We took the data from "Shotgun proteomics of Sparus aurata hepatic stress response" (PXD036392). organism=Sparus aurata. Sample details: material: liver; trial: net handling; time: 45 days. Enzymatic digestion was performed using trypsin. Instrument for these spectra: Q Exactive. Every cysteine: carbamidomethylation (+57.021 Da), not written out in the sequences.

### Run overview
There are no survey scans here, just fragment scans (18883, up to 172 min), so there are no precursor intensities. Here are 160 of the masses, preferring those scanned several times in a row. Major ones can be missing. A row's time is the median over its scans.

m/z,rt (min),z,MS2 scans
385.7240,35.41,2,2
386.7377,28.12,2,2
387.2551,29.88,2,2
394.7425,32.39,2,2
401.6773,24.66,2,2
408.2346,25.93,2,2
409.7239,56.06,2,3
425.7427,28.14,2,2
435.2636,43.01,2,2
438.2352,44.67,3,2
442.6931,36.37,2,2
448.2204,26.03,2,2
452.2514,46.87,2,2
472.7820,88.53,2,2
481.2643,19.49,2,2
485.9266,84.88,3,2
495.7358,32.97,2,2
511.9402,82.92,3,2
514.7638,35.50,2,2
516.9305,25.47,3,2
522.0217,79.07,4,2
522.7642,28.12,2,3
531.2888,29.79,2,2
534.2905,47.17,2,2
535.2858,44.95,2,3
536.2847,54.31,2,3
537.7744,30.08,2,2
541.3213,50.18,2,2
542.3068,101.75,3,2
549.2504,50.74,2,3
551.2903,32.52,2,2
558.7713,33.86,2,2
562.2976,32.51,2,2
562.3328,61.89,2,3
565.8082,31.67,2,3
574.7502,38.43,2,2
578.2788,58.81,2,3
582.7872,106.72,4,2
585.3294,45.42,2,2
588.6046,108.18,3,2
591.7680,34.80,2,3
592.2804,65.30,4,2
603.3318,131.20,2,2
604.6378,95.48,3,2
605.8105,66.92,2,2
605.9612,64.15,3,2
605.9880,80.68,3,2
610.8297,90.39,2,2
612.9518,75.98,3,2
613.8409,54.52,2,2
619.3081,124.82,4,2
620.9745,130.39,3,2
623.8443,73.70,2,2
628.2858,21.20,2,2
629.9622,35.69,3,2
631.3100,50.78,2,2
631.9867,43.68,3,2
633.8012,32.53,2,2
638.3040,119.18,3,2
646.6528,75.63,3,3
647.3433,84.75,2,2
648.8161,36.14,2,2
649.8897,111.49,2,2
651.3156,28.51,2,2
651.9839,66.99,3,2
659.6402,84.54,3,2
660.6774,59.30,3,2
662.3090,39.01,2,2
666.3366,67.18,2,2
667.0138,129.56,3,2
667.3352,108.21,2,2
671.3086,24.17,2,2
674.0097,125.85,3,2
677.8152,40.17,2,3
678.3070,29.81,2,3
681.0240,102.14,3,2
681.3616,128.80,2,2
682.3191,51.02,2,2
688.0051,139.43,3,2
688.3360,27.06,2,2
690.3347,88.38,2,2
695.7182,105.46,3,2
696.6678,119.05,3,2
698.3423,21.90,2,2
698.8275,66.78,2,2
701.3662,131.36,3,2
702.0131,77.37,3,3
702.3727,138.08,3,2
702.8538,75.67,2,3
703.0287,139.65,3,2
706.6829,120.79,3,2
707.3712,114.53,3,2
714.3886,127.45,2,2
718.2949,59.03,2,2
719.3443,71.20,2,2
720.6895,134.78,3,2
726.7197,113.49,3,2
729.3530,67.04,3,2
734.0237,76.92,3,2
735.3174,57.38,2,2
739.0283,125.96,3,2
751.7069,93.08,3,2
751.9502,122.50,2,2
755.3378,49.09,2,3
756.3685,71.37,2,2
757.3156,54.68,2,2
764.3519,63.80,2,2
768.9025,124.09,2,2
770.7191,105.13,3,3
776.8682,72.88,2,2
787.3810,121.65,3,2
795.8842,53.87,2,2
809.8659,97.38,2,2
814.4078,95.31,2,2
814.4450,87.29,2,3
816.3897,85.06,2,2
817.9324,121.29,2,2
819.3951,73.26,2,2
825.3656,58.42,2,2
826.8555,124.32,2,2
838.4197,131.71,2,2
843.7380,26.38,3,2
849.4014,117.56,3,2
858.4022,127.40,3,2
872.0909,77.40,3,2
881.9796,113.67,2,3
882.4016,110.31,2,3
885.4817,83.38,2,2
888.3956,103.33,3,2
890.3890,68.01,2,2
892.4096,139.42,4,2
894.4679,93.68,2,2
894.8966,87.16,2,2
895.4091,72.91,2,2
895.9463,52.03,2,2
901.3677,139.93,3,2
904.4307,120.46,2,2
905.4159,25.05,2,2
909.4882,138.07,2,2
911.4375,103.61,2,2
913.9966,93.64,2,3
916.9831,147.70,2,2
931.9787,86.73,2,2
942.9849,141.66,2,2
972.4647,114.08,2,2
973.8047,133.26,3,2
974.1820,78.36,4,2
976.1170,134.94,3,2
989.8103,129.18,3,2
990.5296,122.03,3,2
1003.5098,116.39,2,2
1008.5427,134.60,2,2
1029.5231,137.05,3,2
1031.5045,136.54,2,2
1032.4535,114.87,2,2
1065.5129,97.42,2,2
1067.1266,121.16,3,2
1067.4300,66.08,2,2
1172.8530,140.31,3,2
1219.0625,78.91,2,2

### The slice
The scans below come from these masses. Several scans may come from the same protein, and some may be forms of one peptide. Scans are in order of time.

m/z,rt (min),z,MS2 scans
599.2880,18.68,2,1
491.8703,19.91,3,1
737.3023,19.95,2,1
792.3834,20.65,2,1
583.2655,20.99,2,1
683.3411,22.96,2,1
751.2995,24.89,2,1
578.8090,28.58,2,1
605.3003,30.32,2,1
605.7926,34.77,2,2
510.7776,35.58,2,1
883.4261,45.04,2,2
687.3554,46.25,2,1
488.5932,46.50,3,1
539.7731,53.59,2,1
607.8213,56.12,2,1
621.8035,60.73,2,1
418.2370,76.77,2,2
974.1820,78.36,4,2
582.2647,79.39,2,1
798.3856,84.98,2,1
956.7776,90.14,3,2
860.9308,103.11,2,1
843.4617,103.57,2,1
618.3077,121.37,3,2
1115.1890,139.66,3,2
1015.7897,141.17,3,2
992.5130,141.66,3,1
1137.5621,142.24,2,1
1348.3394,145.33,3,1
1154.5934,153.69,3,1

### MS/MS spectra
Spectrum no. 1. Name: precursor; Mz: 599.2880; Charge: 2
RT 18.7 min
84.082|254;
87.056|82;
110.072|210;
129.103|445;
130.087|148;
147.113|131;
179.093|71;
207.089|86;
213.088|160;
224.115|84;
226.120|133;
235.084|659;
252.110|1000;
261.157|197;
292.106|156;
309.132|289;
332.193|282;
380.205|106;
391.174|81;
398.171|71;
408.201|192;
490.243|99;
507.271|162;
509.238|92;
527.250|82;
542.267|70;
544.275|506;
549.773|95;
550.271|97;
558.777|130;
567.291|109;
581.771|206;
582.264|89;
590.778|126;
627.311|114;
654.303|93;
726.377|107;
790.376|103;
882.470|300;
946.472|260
Sequence: NHGVVM(ox)PDANK
Confidence in the match: 99%
Source protein: Methylmalonate-semialdehyde/malonate-semialdehyde dehydrogenase [acylating], mitochondrial (ALDH6A1, A0A671UE45)
Annotation: 147.113 is y1, 261.157 is y2, 332.193 is y3, 544.275 is y5, 790.376 is y7, 946.472 is y9, 542.267 is y10^2, 252.110 is b2, 309.132 is b3, 408.201 is b4, 507.271 is b5, 654.303 is b6, 129.103 is y1-H2O, 130.087 is y1-NH3, 527.250 is y5-NH3, 627.311 is y6-CH4SO, 726.377 is y7-CH4SO, 882.470 is y9-CH4SO, 235.084 is b2-NH3, 292.106 is b3-NH3, 391.174 is b4-NH3, 490.243 is b5-NH3, 87.056 is a1, 224.115 is a2, 380.205 is a4, 567.291 is parent-CH4SO^2, 590.778 is parent-NH3^2, 213.088 is internal-PD, 398.171 is internal-PDAN, 84.082 is imm(K-NH3), 110.072 is imm(H)

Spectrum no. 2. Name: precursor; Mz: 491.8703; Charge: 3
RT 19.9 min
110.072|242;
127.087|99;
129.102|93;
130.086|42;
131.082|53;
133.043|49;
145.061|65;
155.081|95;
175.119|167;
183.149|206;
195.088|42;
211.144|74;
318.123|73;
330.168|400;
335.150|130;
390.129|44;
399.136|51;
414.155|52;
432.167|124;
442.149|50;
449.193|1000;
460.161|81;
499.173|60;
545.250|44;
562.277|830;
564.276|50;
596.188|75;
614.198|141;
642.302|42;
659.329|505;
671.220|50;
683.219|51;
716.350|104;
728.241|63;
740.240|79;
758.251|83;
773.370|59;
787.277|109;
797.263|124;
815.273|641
Sequence: SGCHGDSGGPLNCR
Confidence in the match: 99%
Source protein: Proproteinase E-like (LOC115591486, A0A671WL09)
Annotation: 175.119 is y1, 335.150 is y2, 449.193 is y3, 562.277 is y4, 659.329 is y5, 330.168 is y5^2, 716.350 is y6, 773.370 is y7, 145.061 is b2, 442.149 is b4, 499.173 is b5, 614.198 is b6, 758.251 is b8, 815.273 is b9, 318.123 is y2-NH3, 432.167 is y3-NH3, 545.250 is y4-NH3, 642.302 is y5-NH3, 596.188 is b6-H2O, 683.219 is b7-H2O, 740.240 is b8-H2O, 797.263 is b9-H2O, 399.136 is b9-H2O^2, 414.155 is a4, 787.277 is a9, 127.087 is internal-GP-CO, 155.081 is internal-GP, 183.149 is internal-PL-CO, 195.088 is internal-HG, 211.144 is internal-PL, 110.072 is imm(H), 133.043 is imm(C(cam))

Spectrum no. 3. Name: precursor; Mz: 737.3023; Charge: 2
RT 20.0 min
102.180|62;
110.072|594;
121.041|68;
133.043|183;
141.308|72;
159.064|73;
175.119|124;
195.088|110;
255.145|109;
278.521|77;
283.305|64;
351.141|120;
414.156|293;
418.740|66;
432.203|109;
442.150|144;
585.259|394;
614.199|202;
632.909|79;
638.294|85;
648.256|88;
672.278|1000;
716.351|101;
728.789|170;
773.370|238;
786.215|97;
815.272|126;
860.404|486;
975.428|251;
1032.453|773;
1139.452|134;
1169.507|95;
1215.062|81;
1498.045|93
Same neutral mass as scan 2, at another charge and at about the same time. Recurring here: scan 2's b4, b6, b9, y1, y6 and y7.
Sequence: SGCHGDSGGPLNCR
Confidence in the match: 99%
Source protein: Proproteinase E-like (LOC115591486, A0A671WL09)
Annotation: 175.119 is y1, 716.351 is y6, 773.370 is y7, 860.404 is y8, 975.428 is y9, 1032.453 is y10, 1169.507 is y11, 585.259 is y11^2, 442.150 is b4, 614.199 is b6, 815.272 is b9, 1139.452 is b12, 414.156 is a4, 728.789 is parent-NH3^2, 195.088 is internal-HG, 110.072 is imm(H), 133.043 is imm(C(cam))

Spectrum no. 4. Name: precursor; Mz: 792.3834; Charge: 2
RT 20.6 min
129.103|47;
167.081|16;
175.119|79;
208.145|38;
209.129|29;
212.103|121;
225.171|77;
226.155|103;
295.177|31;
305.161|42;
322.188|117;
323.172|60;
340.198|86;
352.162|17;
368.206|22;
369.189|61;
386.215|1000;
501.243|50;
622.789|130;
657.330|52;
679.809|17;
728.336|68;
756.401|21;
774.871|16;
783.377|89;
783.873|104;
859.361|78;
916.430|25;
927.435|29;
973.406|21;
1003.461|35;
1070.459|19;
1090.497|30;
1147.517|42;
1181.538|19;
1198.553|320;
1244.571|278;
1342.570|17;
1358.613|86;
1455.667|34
Sequence: KPNPGSSCVGVDPNR
Confidence in the match: 99%
Source protein: Carboxypeptidase A1 (CPA1, A0A671V097)
Annotation: 175.119 is y1, 386.215 is y3, 501.243 is y4, 657.330 is y6, 756.401 is y7, 916.430 is y8, 1003.461 is y9, 1090.497 is y10, 1147.517 is y11, 1244.571 is y12, 622.789 is y12^2, 1358.613 is y13, 679.809 is y13^2, 1455.667 is y14, 728.336 is y14^2, 226.155 is b2, 340.198 is b3, 927.435 is b9, 1198.553 is b12, 368.206 is y3-H2O, 369.189 is y3-NH3, 208.145 is b2-H2O, 209.129 is b2-NH3, 322.188 is b3-H2O, 323.172 is b3-NH3, 783.377 is parent-H2O^2, 783.873 is parent-NH3^2, 212.103 is internal-PN

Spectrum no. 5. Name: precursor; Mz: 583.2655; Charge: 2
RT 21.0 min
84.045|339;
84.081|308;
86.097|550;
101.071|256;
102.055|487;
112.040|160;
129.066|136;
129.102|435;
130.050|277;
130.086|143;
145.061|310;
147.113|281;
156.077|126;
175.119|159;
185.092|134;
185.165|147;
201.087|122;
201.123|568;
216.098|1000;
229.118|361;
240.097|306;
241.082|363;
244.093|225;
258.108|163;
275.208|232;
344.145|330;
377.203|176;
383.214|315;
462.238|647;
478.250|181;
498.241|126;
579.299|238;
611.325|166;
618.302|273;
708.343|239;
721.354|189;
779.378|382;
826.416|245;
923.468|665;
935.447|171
Sequence: (ac)-SEQAETTTEK
Confidence in the match: 99%
Source protein: Heterogeneous nuclear ribonucleoprotein M (HNRNPM, A0A671YYM3)
Annotation: 147.113 is y1, 377.203 is y3, 478.250 is y4, 579.299 is y5, 708.343 is y6, 779.378 is y7, 130.050 is b1, 129.102 is y1-H2O, 130.086 is y1-NH3, 241.082 is b2-H2O, 102.055 is a1, 84.045 is imm(E-H2O), 84.081 is imm(K-NH3), 101.071 is imm(Q)

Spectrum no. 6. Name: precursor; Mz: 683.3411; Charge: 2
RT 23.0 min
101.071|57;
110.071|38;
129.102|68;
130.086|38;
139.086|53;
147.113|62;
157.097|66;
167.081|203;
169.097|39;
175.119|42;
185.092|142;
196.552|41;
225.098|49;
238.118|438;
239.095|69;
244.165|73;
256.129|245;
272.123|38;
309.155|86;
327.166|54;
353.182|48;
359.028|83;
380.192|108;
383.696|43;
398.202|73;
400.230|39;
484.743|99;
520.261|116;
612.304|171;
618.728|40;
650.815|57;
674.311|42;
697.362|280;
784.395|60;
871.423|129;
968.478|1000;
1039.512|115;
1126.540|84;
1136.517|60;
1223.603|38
Sequence: AAPSAPSSPAEQPR
Confidence in the match: 99%
Source protein: Myosin light chain kinase, smooth muscle (MYLK, A0A671UG85)
Annotation: 175.119 is y1, 400.230 is y3, 697.362 is y6, 784.395 is y7, 871.423 is y8, 968.478 is y9, 484.743 is y9^2, 1039.512 is y10, 520.261 is y10^2, 1126.540 is y11, 1223.603 is y12, 612.304 is y12^2, 327.166 is b4, 398.202 is b5, 383.696 is y7-H2O^2, 309.155 is b4-H2O, 380.192 is b5-H2O, 157.097 is internal-PS-CO, 167.081 is internal-PS-H2O, 169.097 is internal-AP, 185.092 is internal-PS, 238.118 is internal-APS-H2O, 256.129 is internal-APS, 272.123 is internal-PSS, 353.182 is internal-PSAP, 101.071 is imm(Q)

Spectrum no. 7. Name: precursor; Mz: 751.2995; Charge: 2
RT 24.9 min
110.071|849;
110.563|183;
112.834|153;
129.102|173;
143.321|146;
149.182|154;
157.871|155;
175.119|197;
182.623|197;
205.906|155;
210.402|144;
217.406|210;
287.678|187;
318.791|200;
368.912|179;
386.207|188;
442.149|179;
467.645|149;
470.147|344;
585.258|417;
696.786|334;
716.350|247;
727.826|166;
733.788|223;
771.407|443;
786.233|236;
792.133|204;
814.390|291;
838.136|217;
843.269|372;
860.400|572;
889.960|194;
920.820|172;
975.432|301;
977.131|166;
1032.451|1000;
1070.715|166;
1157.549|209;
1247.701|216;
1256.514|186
Relative to scan 3, this peptide measures about 27.99 Da heavier. The peaks in common include that scan's y1, y6, y8, y9, y10 and y11^2. Moved by the same mass: scan 3's b4 to 470.147, b9 to 843.269.
Sequence: (fo)-SGCHGDSGGPLNCR
Confidence in the match: 75%
Source protein: Proproteinase E-like (LOC115591486, A0A671WL09), if the peptide is right
Annotation: 175.119 is y1, 716.350 is y6, 860.400 is y8, 975.432 is y9, 1032.451 is y10, 585.258 is y11^2, 470.147 is b4, 843.269 is b9, 442.149 is a4, 110.071 is imm(H)

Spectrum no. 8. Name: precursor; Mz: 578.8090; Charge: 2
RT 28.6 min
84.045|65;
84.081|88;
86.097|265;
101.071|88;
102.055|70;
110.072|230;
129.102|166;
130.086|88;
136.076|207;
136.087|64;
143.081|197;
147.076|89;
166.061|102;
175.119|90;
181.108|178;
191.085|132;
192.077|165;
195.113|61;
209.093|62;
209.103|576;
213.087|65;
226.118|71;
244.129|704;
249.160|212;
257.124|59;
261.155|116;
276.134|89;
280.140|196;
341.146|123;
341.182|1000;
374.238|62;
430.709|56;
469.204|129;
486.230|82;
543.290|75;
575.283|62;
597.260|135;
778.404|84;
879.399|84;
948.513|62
Sequence: AHAVFQEINK
Confidence in the match: 99%
Source protein: Podocan (PODN, A0A671UXV7)
Annotation: 261.155 is y2, 374.238 is y3, 778.404 is y6, 948.513 is y8, 543.290 is y9^2, 209.103 is b2, 280.140 is b3, 129.102 is y1-H2O, 130.086 is y1-NH3, 244.129 is y2-NH3, 181.108 is a2, 276.134 is internal-FQ, 84.045 is imm(E-H2O), 84.081 is imm(K-NH3), 86.097 is imm(L/I), 101.071 is imm(Q), 102.055 is imm(E), 110.072 is imm(H)

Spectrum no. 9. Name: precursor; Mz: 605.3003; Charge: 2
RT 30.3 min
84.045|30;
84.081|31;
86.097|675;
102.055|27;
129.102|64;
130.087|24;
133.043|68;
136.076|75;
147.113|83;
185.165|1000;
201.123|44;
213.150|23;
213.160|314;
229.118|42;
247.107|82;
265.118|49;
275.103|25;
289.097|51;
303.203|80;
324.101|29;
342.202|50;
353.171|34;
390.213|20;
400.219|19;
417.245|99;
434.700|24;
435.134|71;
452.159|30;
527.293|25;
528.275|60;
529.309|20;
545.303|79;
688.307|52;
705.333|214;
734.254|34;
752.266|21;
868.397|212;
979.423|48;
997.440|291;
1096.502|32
Sequence: LVEYCQNGVK
Confidence in the match: 99%
Source protein: Aldehyde dehydrogenase 1 family member L1 (ALDH1L1, A0A671UEE5)
Annotation: 147.113 is y1, 303.203 is y3, 417.245 is y4, 545.303 is y5, 705.333 is y6, 353.171 is y6^2, 868.397 is y7, 434.700 is y7^2, 997.440 is y8, 1096.502 is y9, 213.160 is b2, 342.202 is b3, 129.102 is y1-H2O, 130.087 is y1-NH3, 400.219 is y4-NH3, 528.275 is y5-NH3, 688.307 is y6-NH3, 979.423 is y8-H2O, 185.165 is a2, 201.123 is internal-VE-CO, 229.118 is internal-VE, 289.097 is internal-CQ, 324.101 is internal-YC, 452.159 is internal-YCQ, 84.045 is imm(E-H2O), 84.081 is imm(K-NH3), 86.097 is imm(L/I), 102.055 is imm(E), 133.043 is imm(C(cam)), 136.076 is imm(Y)

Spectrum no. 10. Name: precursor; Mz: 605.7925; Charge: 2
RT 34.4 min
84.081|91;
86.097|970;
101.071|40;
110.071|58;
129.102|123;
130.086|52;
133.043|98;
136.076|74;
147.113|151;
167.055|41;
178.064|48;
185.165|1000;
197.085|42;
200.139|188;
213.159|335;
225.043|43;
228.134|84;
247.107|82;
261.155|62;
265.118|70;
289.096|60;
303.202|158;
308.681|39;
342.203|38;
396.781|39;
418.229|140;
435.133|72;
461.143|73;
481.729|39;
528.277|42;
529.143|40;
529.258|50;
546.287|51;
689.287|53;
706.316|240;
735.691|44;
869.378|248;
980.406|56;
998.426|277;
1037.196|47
Against scan 9, this peptide measures about 0.98 Da heavier. The peaks in common include that scan's b2, b3, y1 and y3. Shifted by that mass: scan 9's y4 to 418.229, y5 to 546.287, y6 to 706.316, y7 to 869.378, y8 to 998.426.
Sequence: LVEYCQN(deam)GVK
Confidence in the match: 99%
Source protein: Aldehyde dehydrogenase 1 family member L1 (ALDH1L1, A0A671UEE5)
Annotation: 147.113 is y1, 303.202 is y3, 418.229 is y4, 546.287 is y5, 706.316 is y6, 869.378 is y7, 998.426 is y8, 213.159 is b2, 342.203 is b3, 129.102 is y1-H2O, 130.086 is y1-NH3, 529.258 is y5-NH3, 689.287 is y6-NH3, 980.406 is y8-H2O, 185.165 is a2, 289.096 is internal-CQ, 461.143 is internal-CQN(deam)G, 84.081 is imm(K-NH3), 86.097 is imm(L/I), 101.071 is imm(Q), 133.043 is imm(C(cam)), 136.076 is imm(Y)

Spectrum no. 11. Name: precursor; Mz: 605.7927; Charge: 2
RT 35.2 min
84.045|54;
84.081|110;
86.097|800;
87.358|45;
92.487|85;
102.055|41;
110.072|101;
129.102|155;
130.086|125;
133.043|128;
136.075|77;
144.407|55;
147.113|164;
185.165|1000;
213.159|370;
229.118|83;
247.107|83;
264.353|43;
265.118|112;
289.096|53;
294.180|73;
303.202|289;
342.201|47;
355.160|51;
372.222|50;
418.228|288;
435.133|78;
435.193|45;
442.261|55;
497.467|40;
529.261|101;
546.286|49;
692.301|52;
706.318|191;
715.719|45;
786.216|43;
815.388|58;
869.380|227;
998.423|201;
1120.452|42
Same precursor as scan 10. The peaks in common include scan 10's b3, y1, y3, y4, y5, y6, y7 and y8.
Sequence: LVEYCQN(deam)GVK
Confidence in the match: 99%
Source protein: Aldehyde dehydrogenase 1 family member L1 (ALDH1L1, A0A671UEE5)
Annotation: 147.113 is y1, 303.202 is y3, 418.228 is y4, 546.286 is y5, 706.318 is y6, 869.380 is y7, 435.193 is y7^2, 998.423 is y8, 213.159 is b2, 342.201 is b3, 129.102 is y1-H2O, 130.086 is y1-NH3, 529.261 is y5-NH3, 185.165 is a2, 229.118 is internal-VE, 289.096 is internal-CQ, 84.045 is imm(E-H2O), 84.081 is imm(K-NH3), 86.097 is imm(L/I), 102.055 is imm(E), 133.043 is imm(C(cam)), 136.075 is imm(Y)

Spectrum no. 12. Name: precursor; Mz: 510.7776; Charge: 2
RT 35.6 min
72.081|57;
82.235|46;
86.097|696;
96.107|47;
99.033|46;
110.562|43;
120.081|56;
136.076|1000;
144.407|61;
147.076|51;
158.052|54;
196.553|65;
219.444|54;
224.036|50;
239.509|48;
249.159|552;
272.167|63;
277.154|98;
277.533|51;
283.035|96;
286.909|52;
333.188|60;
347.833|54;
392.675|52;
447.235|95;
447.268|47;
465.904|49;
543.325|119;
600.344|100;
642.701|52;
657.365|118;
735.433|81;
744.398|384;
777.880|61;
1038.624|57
Sequence: LYSGGPIASR
Confidence in the match: 99%
Source protein: Proproteinase E-like (LOC115591486, A0A671WL09)
Annotation: 333.188 is y3, 543.325 is y5, 272.167 is y5^2, 600.344 is y6, 657.365 is y7, 744.398 is y8, 277.154 is b2, 249.159 is a2, 86.097 is imm(L/I), 136.076 is imm(Y)

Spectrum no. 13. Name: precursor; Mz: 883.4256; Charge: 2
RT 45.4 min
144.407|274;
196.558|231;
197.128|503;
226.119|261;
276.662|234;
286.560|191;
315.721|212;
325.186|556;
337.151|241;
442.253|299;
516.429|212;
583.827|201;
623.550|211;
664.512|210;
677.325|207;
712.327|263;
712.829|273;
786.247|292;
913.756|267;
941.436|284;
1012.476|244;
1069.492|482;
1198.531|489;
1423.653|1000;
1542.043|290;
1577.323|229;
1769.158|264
Sequence: ITQPQEGATYECIQK
Confidence in the match: 90%
Source protein: Aldehyde dehydrogenase 1 family member L1 (ALDH1L1, A0A671UEE5)
Annotation: 677.325 is y5, 941.436 is y7, 1012.476 is y8, 1069.492 is y9, 1198.531 is y10, 1423.653 is y12, 712.327 is y12^2, 197.128 is b2-H2O, 325.186 is b3-H2O, 226.119 is internal-QP, 712.829 is y12^2 M+1

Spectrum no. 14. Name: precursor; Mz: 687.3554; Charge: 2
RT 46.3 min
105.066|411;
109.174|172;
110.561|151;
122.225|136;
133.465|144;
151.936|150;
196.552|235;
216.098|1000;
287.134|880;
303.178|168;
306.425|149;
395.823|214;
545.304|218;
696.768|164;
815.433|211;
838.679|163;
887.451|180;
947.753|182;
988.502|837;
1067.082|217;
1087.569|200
Sequence: SQAVTQDVLEQR
Confidence in the match: 99%
Source protein: Collagen type VI alpha 1 chain (COL6A1, A0A671YMN1)
Annotation: 303.178 is y2, 545.304 is y4, 887.451 is y7, 988.502 is y8, 1087.569 is y9, 216.098 is b2, 287.134 is b3

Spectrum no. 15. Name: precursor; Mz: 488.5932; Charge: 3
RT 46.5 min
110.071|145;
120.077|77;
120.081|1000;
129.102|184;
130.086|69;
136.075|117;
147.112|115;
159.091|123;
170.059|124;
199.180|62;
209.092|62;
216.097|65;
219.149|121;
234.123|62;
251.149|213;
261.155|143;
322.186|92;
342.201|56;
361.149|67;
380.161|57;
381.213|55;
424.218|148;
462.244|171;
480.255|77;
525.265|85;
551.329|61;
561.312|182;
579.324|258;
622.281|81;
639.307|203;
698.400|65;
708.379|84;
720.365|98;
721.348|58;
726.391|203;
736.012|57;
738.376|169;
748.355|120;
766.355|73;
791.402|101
Sequence: LHAGTVFVNTYNK
Confidence in the match: 99%
Source protein: Aldehyde dehydrogenase 1 family member L1 (ALDH1L1, A0A671UEE5)
Annotation: 147.112 is y1, 261.155 is y2, 424.218 is y3, 525.265 is y4, 639.307 is y5, 738.376 is y6, 251.149 is b2, 322.186 is b3, 480.255 is b5, 579.324 is b6, 726.391 is b7, 129.102 is y1-H2O, 130.086 is y1-NH3, 622.281 is y5-NH3, 720.365 is y6-H2O, 721.348 is y6-NH3, 462.244 is b5-H2O, 561.312 is b6-H2O, 708.379 is b7-H2O, 551.329 is a6, 698.400 is a7, 216.097 is internal-NT, 110.071 is imm(H), 120.081 is imm(F), 136.075 is imm(Y)

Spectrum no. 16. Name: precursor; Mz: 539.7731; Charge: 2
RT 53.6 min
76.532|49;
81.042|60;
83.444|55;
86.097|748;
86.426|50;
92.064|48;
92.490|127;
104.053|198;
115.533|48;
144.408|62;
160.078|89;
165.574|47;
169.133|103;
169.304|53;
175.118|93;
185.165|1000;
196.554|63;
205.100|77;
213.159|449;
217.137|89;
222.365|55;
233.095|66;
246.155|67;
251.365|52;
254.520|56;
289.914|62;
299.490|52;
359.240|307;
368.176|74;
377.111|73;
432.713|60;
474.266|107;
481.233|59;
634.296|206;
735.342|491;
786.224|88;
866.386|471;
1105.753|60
Sequence: VLMTCDLAR
Confidence in the match: 99%
Source protein: Dehydrogenase/reductase (SDR family) member 1 (DHRS1, A0A671XF69)
Annotation: 175.118 is y1, 246.155 is y2, 359.240 is y3, 474.266 is y4, 634.296 is y5, 735.342 is y6, 368.176 is y6^2, 866.386 is y7, 213.159 is b2, 481.233 is y8-H2O^2, 185.165 is a2, 205.100 is internal-MT-CO, 233.095 is internal-MT, 377.111 is internal-TCD, 86.097 is imm(L/I), 104.053 is imm(M)

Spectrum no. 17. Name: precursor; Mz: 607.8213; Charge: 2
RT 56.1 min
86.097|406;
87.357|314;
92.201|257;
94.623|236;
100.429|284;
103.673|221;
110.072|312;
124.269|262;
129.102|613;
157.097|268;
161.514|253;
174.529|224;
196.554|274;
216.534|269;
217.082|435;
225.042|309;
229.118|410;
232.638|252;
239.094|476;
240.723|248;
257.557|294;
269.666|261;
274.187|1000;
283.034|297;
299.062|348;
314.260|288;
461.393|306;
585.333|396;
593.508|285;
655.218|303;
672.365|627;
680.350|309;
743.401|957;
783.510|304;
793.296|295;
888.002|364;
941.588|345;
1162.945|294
Sequence: GVTDVASPVDVR
Confidence in the match: 90%
Source protein: Carboxypeptidase A1 (CPA1, A0A671V097)
Annotation: 274.187 is y2, 585.333 is y5, 672.365 is y6, 743.401 is y7, 157.097 is b2, 129.102 is a2

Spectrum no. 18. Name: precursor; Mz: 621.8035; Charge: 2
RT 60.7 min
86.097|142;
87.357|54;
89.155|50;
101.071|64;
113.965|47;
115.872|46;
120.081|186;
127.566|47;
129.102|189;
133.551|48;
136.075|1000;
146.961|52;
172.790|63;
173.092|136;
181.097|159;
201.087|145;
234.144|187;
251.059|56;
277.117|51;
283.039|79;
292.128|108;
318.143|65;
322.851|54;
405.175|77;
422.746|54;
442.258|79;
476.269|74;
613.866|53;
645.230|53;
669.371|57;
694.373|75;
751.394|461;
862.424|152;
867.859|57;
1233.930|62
Sequence: EAYQGAFEISK
Confidence in the match: 99%
Source protein: Tyrosine 3-monooxygenase/tryptophan 5-monooxygenase activation protein, beta polypeptide like (LOC115567184, A0A671V5M6)
Annotation: 234.144 is y2, 476.269 is y4, 694.373 is y6, 751.394 is y7, 201.087 is b2, 129.102 is y1-H2O, 862.424 is y8-NH3, 173.092 is a2, 277.117 is internal-FE, 292.128 is internal-YQ, 405.175 is internal-GAFE, 86.097 is imm(L/I), 101.071 is imm(Q), 120.081 is imm(F), 136.075 is imm(Y)

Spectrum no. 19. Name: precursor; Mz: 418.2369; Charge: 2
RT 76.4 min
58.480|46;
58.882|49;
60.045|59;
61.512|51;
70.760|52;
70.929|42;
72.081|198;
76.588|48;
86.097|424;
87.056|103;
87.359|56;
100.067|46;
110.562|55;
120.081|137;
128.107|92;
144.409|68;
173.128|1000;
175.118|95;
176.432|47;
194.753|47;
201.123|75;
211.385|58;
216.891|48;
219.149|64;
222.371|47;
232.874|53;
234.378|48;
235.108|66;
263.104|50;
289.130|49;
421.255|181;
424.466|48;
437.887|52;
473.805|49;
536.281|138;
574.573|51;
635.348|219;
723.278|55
Sequence: SIVDFVR
Confidence in the match: 95%
Source protein: Carboxypeptidase A1 (CPA1, A0A671V097)
Annotation: 175.118 is y1, 421.255 is y3, 536.281 is y4, 635.348 is y5, 201.123 is b2, 60.045 is a1, 173.128 is a2, 235.108 is internal-DF-CO, 263.104 is internal-DF, 72.081 is imm(V), 86.097 is imm(L/I), 120.081 is imm(F)

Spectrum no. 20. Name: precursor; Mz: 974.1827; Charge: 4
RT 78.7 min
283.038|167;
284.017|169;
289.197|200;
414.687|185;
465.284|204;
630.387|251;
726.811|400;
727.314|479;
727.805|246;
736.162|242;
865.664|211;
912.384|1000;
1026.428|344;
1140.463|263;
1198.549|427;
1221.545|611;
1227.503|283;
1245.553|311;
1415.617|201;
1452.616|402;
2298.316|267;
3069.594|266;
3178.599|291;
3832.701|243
Sequence: KPNPGSSCVGVDPNRNWDAGFGEPGASNNPCSETYR
Confidence in the match: 60%
Source protein: Carboxypeptidase A1 (CPA1, A0A671V097), if the peptide is right
Annotation: 912.384 is y7, 1026.428 is y8, 1140.463 is y9, 1227.503 is y10, 1452.616 is y13, 726.811 is y13^2, 414.687 is b8^2, 1198.549 is b12, 1221.545 is b23^2, 727.314 is y13^2 M+1

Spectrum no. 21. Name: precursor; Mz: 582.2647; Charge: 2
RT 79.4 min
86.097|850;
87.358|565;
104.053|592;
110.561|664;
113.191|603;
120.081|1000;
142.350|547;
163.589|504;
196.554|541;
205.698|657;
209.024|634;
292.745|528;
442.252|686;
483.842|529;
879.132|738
Sequence: RREEEECR
Confidence in the match: 60%
Source protein: Myosin X (MYO10, A0A671WQ54), if the peptide is right
Annotation: 442.252 is b3

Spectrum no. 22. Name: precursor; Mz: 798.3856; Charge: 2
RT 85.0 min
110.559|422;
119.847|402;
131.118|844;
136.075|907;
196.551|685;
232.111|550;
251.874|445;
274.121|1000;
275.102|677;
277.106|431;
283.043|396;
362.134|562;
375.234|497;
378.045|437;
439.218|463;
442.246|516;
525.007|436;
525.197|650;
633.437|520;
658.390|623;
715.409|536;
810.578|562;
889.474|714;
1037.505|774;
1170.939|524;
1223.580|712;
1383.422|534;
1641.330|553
Sequence: LCVEEDGGALLYEK
Confidence in the match: 60%
Source protein: Hexose-6-phosphate dehydrogenase/glucose 1-dehydrogenase (H6PD, A0A671WC99), if the peptide is right
Annotation: 439.218 is y3, 1223.580 is y11, 274.121 is b2, 136.075 is imm(Y)

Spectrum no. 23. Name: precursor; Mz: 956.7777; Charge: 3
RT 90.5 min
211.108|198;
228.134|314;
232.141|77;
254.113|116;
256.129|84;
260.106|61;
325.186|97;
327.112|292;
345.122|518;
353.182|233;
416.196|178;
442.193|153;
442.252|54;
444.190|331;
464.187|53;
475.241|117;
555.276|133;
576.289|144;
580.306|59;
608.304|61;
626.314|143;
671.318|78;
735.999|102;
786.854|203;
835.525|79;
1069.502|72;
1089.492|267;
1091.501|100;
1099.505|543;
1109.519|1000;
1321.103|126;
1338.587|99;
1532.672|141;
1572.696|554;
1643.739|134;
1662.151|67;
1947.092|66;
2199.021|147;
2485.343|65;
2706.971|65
Sequence: VQPSCVPASGEIAPHNDPCYITGWGR
Confidence in the match: 90%
Source protein: Proproteinase E-like (LOC115591486, A0A671WL09)
Annotation: 232.141 is y2, 475.241 is y4, 576.289 is y5, 1109.519 is y9, 1338.587 is y11, 1572.696 is y13, 786.854 is y13^2, 1643.739 is y14, 1099.505 is y20^2, 1321.103 is y24^2, 228.134 is b2, 325.186 is b3, 671.318 is b6, 1091.501 is y9-H2O, 211.108 is b2-NH3, 256.129 is internal-PAS, 260.106 is internal-CV, 327.112 is internal-PSC-H2O, 345.122 is internal-PSC, 442.193 is internal-PASGE, 444.190 is internal-PSCV, 464.187 is internal-PHND, 555.276 is internal-PASGEI

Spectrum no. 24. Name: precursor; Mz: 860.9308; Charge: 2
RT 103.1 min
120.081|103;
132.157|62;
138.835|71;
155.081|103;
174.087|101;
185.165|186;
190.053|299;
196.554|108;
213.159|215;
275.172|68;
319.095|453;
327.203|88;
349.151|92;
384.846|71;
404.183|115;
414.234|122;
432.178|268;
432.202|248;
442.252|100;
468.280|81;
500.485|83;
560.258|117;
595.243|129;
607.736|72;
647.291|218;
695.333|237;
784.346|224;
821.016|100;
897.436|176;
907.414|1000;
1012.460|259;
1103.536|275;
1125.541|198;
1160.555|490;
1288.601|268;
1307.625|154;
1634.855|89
Sequence: VLNSFGPVPDFSGEGAK
Confidence in the match: 99%
Source protein: Crystallin, lambda 1 (CRYL1, A0A671UE50)
Annotation: 275.172 is y3, 695.333 is y7, 907.414 is y9, 1103.536 is y11, 1160.555 is y12, 1307.625 is y13, 213.159 is b2, 327.203 is b3, 414.234 is b4, 185.165 is a2, 155.081 is internal-GP, 349.151 is internal-NSF, 120.081 is imm(F)

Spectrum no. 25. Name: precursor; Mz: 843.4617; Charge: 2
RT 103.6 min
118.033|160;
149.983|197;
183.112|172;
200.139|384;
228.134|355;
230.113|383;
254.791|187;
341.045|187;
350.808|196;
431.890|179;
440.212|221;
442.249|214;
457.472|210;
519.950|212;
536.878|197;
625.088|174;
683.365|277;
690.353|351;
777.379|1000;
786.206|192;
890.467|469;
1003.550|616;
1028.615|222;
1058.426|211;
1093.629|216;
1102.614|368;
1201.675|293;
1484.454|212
Sequence: NIAGEVVLISGSGSGIGR
Confidence in the match: 90%
Source protein: Short chain dehydrogenase/reductase family 16C, member 5a (SDR16C5, A0A671UCQ9)
Annotation: 690.353 is y8, 777.379 is y9, 890.467 is y10, 1003.550 is y11, 1102.614 is y12, 1201.675 is y13, 228.134 is b2, 683.365 is b7, 200.139 is a2

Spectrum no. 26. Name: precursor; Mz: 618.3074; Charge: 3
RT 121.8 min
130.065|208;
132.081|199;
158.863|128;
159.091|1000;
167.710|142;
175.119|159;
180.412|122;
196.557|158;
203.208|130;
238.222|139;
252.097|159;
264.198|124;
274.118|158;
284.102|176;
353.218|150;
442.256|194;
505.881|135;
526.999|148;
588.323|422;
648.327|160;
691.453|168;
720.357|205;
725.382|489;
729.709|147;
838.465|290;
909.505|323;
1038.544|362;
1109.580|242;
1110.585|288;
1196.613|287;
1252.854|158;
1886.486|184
Sequence: IDWNQSAEALHNWIR
Confidence in the match: 99%
Source protein: Aldehyde dehydrogenase 1 family member L1 (ALDH1L1, A0A671UEE5)
Annotation: 175.119 is y1, 588.323 is y4, 725.382 is y5, 838.465 is y6, 909.505 is y7, 1038.544 is y8, 1109.580 is y9, 1196.613 is y10, 159.091 is imm(W), 1110.585 is y9 M+1

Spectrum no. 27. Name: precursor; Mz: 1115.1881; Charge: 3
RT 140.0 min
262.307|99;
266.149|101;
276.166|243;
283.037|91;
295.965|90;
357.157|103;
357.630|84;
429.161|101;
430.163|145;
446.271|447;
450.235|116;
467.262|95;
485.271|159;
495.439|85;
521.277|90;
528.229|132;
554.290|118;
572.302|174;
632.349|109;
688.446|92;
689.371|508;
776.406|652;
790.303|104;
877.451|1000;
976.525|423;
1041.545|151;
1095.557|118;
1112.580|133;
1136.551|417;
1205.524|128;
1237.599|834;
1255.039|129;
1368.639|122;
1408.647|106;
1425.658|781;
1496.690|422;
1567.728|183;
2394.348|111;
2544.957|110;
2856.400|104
Sequence: LGTNVSPVCLAGTNDNYAAGMTCVTSGWGLTR
Confidence in the match: 99%
Source protein: chymotrypsin (Q4QY74)
Annotation: 276.166 is y2, 446.271 is y4, 632.349 is y5, 689.371 is y6, 776.406 is y7, 877.451 is y8, 976.525 is y9, 1136.551 is y10, 1237.599 is y11, 1368.639 is y12, 1425.658 is y13, 1496.690 is y14, 1567.728 is y15, 485.271 is b5, 572.302 is b6, 1041.545 is b10, 1112.580 is b11, 467.262 is b5-H2O, 554.290 is b6-H2O, 1095.557 is b11-NH3, 357.157 is internal-PVC

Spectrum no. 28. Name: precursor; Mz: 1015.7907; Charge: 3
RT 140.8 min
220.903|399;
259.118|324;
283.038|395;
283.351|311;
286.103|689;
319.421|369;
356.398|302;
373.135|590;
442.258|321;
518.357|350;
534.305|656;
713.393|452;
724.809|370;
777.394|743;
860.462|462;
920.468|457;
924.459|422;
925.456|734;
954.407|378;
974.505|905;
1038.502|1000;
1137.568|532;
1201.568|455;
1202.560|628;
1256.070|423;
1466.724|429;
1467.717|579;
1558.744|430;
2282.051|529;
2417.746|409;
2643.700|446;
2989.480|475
Sequence: STDSFDYANYHTISEIYNFQDM(ox)LVR
Confidence in the match: 60%
Source protein: Carboxypeptidase A1 (CPA1, A0A671V097), if the peptide is right
Annotation: 534.305 is y4, 777.394 is y6, 924.459 is y7, 1038.502 is y8, 1201.568 is y9, 713.393 is y6-CH4SO, 860.462 is y7-CH4SO, 974.505 is y8-CH4SO, 1137.568 is y9-CH4SO, 1466.724 is y12-CH4SO, 286.103 is b3-H2O, 373.135 is b4-H2O, 1467.717 is y12-CH4SO M+1

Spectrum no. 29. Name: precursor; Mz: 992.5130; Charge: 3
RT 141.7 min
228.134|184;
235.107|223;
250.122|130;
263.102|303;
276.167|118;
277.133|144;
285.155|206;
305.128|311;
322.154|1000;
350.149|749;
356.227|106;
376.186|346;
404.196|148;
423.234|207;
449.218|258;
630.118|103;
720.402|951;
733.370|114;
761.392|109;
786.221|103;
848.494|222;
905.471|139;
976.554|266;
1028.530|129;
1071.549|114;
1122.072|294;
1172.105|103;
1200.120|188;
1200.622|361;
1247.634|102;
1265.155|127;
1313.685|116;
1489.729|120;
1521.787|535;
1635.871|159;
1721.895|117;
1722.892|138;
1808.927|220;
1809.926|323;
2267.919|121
Sequence: WYVQGVTSFVSSLGCNTLQKPTVFTR
Confidence in the match: 90%
Source protein: Proproteinase E-like (LOC115591486, A0A671WL09)
Annotation: 276.167 is y2, 423.234 is y3, 720.402 is y6, 848.494 is y7, 976.554 is y8, 1521.787 is y13, 761.392 is y13^2, 1721.895 is y15, 1808.927 is y16, 1071.549 is y19^2, 1122.072 is y20^2, 1200.120 is y22^2, 1313.685 is y24^2, 350.149 is b2, 449.218 is b3, 733.370 is b6, 322.154 is a2, 228.134 is internal-VQ, 235.107 is internal-SF, 285.155 is internal-VQG, 1200.622 is y22^2 M+1, 1722.892 is y15 M+1, 1809.926 is y16 M+1

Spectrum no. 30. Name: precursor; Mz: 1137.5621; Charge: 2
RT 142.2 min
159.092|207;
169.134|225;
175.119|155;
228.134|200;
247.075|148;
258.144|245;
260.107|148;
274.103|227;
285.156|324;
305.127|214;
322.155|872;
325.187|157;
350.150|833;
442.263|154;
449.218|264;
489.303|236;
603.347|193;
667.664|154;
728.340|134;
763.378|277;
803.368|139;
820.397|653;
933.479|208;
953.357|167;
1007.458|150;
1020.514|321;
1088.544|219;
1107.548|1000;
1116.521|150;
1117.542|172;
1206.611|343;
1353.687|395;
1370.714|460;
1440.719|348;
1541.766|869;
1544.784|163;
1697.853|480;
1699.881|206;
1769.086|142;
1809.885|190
Relative to scan 29, the neutral mass is about 701.41 Da lighter. Recurring here: scan 29's b2 and b3. Shifted by that mass: that scan's y13 to 820.397 (y7 here).
Sequence: WYVQGVTSFVSSLGCNTLQK
Confidence in the match: 99%
Source protein: Proproteinase E-like (LOC115591486, A0A671WL09)
Annotation: 489.303 is y4, 603.347 is y5, 763.378 is y6, 820.397 is y7, 933.479 is y8, 1020.514 is y9, 1107.548 is y10, 1206.611 is y11, 1353.687 is y12, 1440.719 is y13, 1541.766 is y14, 1697.853 is y16, 350.150 is b2, 449.218 is b3, 258.144 is y2-NH3, 803.368 is y7-NH3, 322.155 is a2, 228.134 is internal-VQ, 285.156 is internal-VQG, 159.092 is imm(W)

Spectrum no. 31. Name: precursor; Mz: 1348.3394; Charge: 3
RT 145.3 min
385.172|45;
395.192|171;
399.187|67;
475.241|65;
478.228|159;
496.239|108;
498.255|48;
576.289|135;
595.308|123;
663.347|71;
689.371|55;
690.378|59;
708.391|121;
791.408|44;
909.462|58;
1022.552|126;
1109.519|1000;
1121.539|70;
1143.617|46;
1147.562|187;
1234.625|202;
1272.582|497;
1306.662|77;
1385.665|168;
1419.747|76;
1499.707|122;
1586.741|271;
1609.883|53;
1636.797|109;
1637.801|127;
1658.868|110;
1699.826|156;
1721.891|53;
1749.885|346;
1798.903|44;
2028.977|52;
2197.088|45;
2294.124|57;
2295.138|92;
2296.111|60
Sequence: LSESVPLTDHVQLGCIPPAETVLSNLYPCYITGWGR
Confidence in the match: 90%
Source protein: Elastase 3 like (ela3l, A0A671XWU4)
Annotation: 475.241 is y4, 576.289 is y5, 689.371 is y6, 1109.519 is y9, 1272.582 is y10, 1385.665 is y11, 1499.707 is y12, 1586.741 is y13, 1699.826 is y14, 1798.903 is y15, 2028.977 is y17, 2197.088 is y19, 2294.124 is y20, 1147.562 is y20^2, 1306.662 is b12, 1419.747 is b13, 1636.797 is b15, 1749.885 is b16, 399.187 is b4-H2O, 498.255 is b5-H2O, 595.308 is b6-H2O, 708.391 is b7-H2O, 1721.891 is a16, 395.192 is internal-PPAE, 478.228 is internal-SNLY, 496.239 is internal-PPAET, 663.347 is internal-PLTDHV, 1637.801 is b15 M+1, 2295.138 is y20 M+1

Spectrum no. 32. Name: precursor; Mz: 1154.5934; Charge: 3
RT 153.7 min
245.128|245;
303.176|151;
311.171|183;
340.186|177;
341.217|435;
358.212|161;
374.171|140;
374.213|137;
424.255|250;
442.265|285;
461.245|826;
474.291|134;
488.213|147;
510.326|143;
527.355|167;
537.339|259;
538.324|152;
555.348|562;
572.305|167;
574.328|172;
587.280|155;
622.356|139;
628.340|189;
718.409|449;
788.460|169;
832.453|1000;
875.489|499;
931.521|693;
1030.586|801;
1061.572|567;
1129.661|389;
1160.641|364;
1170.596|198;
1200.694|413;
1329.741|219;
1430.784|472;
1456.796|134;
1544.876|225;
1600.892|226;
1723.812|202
Sequence: NSPIESLTSLQPFILVDDSNMVWSTLISAQR
Confidence in the match: 90%
Source protein: Sugar phosphate phosphatase (ARMT1, A0A671VN35)
Annotation: 303.176 is y2, 374.213 is y3, 461.245 is y4, 574.328 is y5, 788.460 is y7, 875.489 is y8, 1061.572 is y9, 1160.641 is y10, 1170.596 is b11, 572.305 is y10-NH3^2, 340.186 is internal-PIE, 358.212 is internal-PFI

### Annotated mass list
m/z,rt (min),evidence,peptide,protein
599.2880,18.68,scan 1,NHGVVM(ox)PDANK,ALDH6A1
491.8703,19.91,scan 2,SGCHGDSGGPLNCR,Proproteinase E-like (A0A671WL09)
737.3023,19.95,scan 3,SGCHGDSGGPLNCR,Proproteinase E-like (A0A671WL09)
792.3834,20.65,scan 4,KPNPGSSCVGVDPNR,CPA1
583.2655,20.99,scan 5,(ac)-SEQAETTTEK,HNRNPM
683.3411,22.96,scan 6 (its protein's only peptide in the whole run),AAPSAPSSPAEQPR,MYLK (rests on one peptide)
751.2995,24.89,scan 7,(fo)-SGCHGDSGGPLNCR (uncertain),"Proproteinase E-like (A0A671WL09), if the peptide is right"
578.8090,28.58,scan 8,AHAVFQEINK,PODN
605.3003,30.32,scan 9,LVEYCQNGVK,ALDH1L1
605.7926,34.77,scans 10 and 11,LVEYCQN(deam)GVK,ALDH1L1
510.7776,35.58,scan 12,LYSGGPIASR,Proproteinase E-like (A0A671WL09)
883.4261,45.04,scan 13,ITQPQEGATYECIQK,ALDH1L1
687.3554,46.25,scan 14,SQAVTQDVLEQR,COL6A1
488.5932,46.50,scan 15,LHAGTVFVNTYNK,ALDH1L1
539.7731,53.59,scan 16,VLMTCDLAR,DHRS1
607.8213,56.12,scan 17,GVTDVASPVDVR,CPA1
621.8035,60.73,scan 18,EAYQGAFEISK,"Tyrosine 3-monooxygenase/tryptophan 5-monooxygenase activation protein, beta polypeptide like (A0A671V5M6)"
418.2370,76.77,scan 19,SIVDFVR,CPA1
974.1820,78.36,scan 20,KPNPGSSCVGVDPNRNWDAGFGEPGASNNPCSETYR (uncertain),"CPA1, if the peptide is right"
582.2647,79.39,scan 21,RREEEECR (uncertain),"MYO10, if the peptide is right"
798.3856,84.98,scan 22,LCVEEDGGALLYEK (uncertain),"H6PD, if the peptide is right"
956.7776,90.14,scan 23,VQPSCVPASGEIAPHNDPCYITGWGR,Proproteinase E-like (A0A671WL09)
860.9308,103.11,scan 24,VLNSFGPVPDFSGEGAK,CRYL1
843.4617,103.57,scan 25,NIAGEVVLISGSGSGIGR,SDR16C5
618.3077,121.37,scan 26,IDWNQSAEALHNWIR,ALDH1L1
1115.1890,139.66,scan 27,LGTNVSPVCLAGTNDNYAAGMTCVTSGWGLTR,chymotrypsin (Q4QY74)
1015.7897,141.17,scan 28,STDSFDYANYHTISEIYNFQDM(ox)LVR (uncertain),"CPA1, if the peptide is right"
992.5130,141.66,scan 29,WYVQGVTSFVSSLGCNTLQKPTVFTR,Proproteinase E-like (A0A671WL09)
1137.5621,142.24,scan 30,WYVQGVTSFVSSLGCNTLQK,Proproteinase E-like (A0A671WL09)
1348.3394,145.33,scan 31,LSESVPLTDHVQLGCIPPAETVLSNLYPCYITGWGR,ela3l
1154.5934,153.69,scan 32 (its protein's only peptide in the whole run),NSPIESLTSLQPFILVDDSNMVWSTLISAQR,ARMT1 (rests on one peptide)

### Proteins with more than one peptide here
- Scans 2, 3, 12, 23, 29 and 30: 5 peptides of Proproteinase E-like (LOC115591486, A0A671WL09). These scans cover residues 136-171, 208-221 and 227-252 of its 267 residues. Scan 7 may belong here too.
- Scans 4, 17 and 19: 3 peptides of Carboxypeptidase A1 (CPA1, A0A671V097). These scans cover residues 67-78, 254-268 and 301-307 of its 432 residues. Scans 20 and 28 may belong here too.
- Scans 9, 10, 11, 13, 15 and 26: 4 peptides of Aldehyde dehydrogenase 1 family member L1 (ALDH1L1, A0A671UEE5). These scans cover residues 211-225, 231-245, 806-815 and 901-913 of its 950 residues.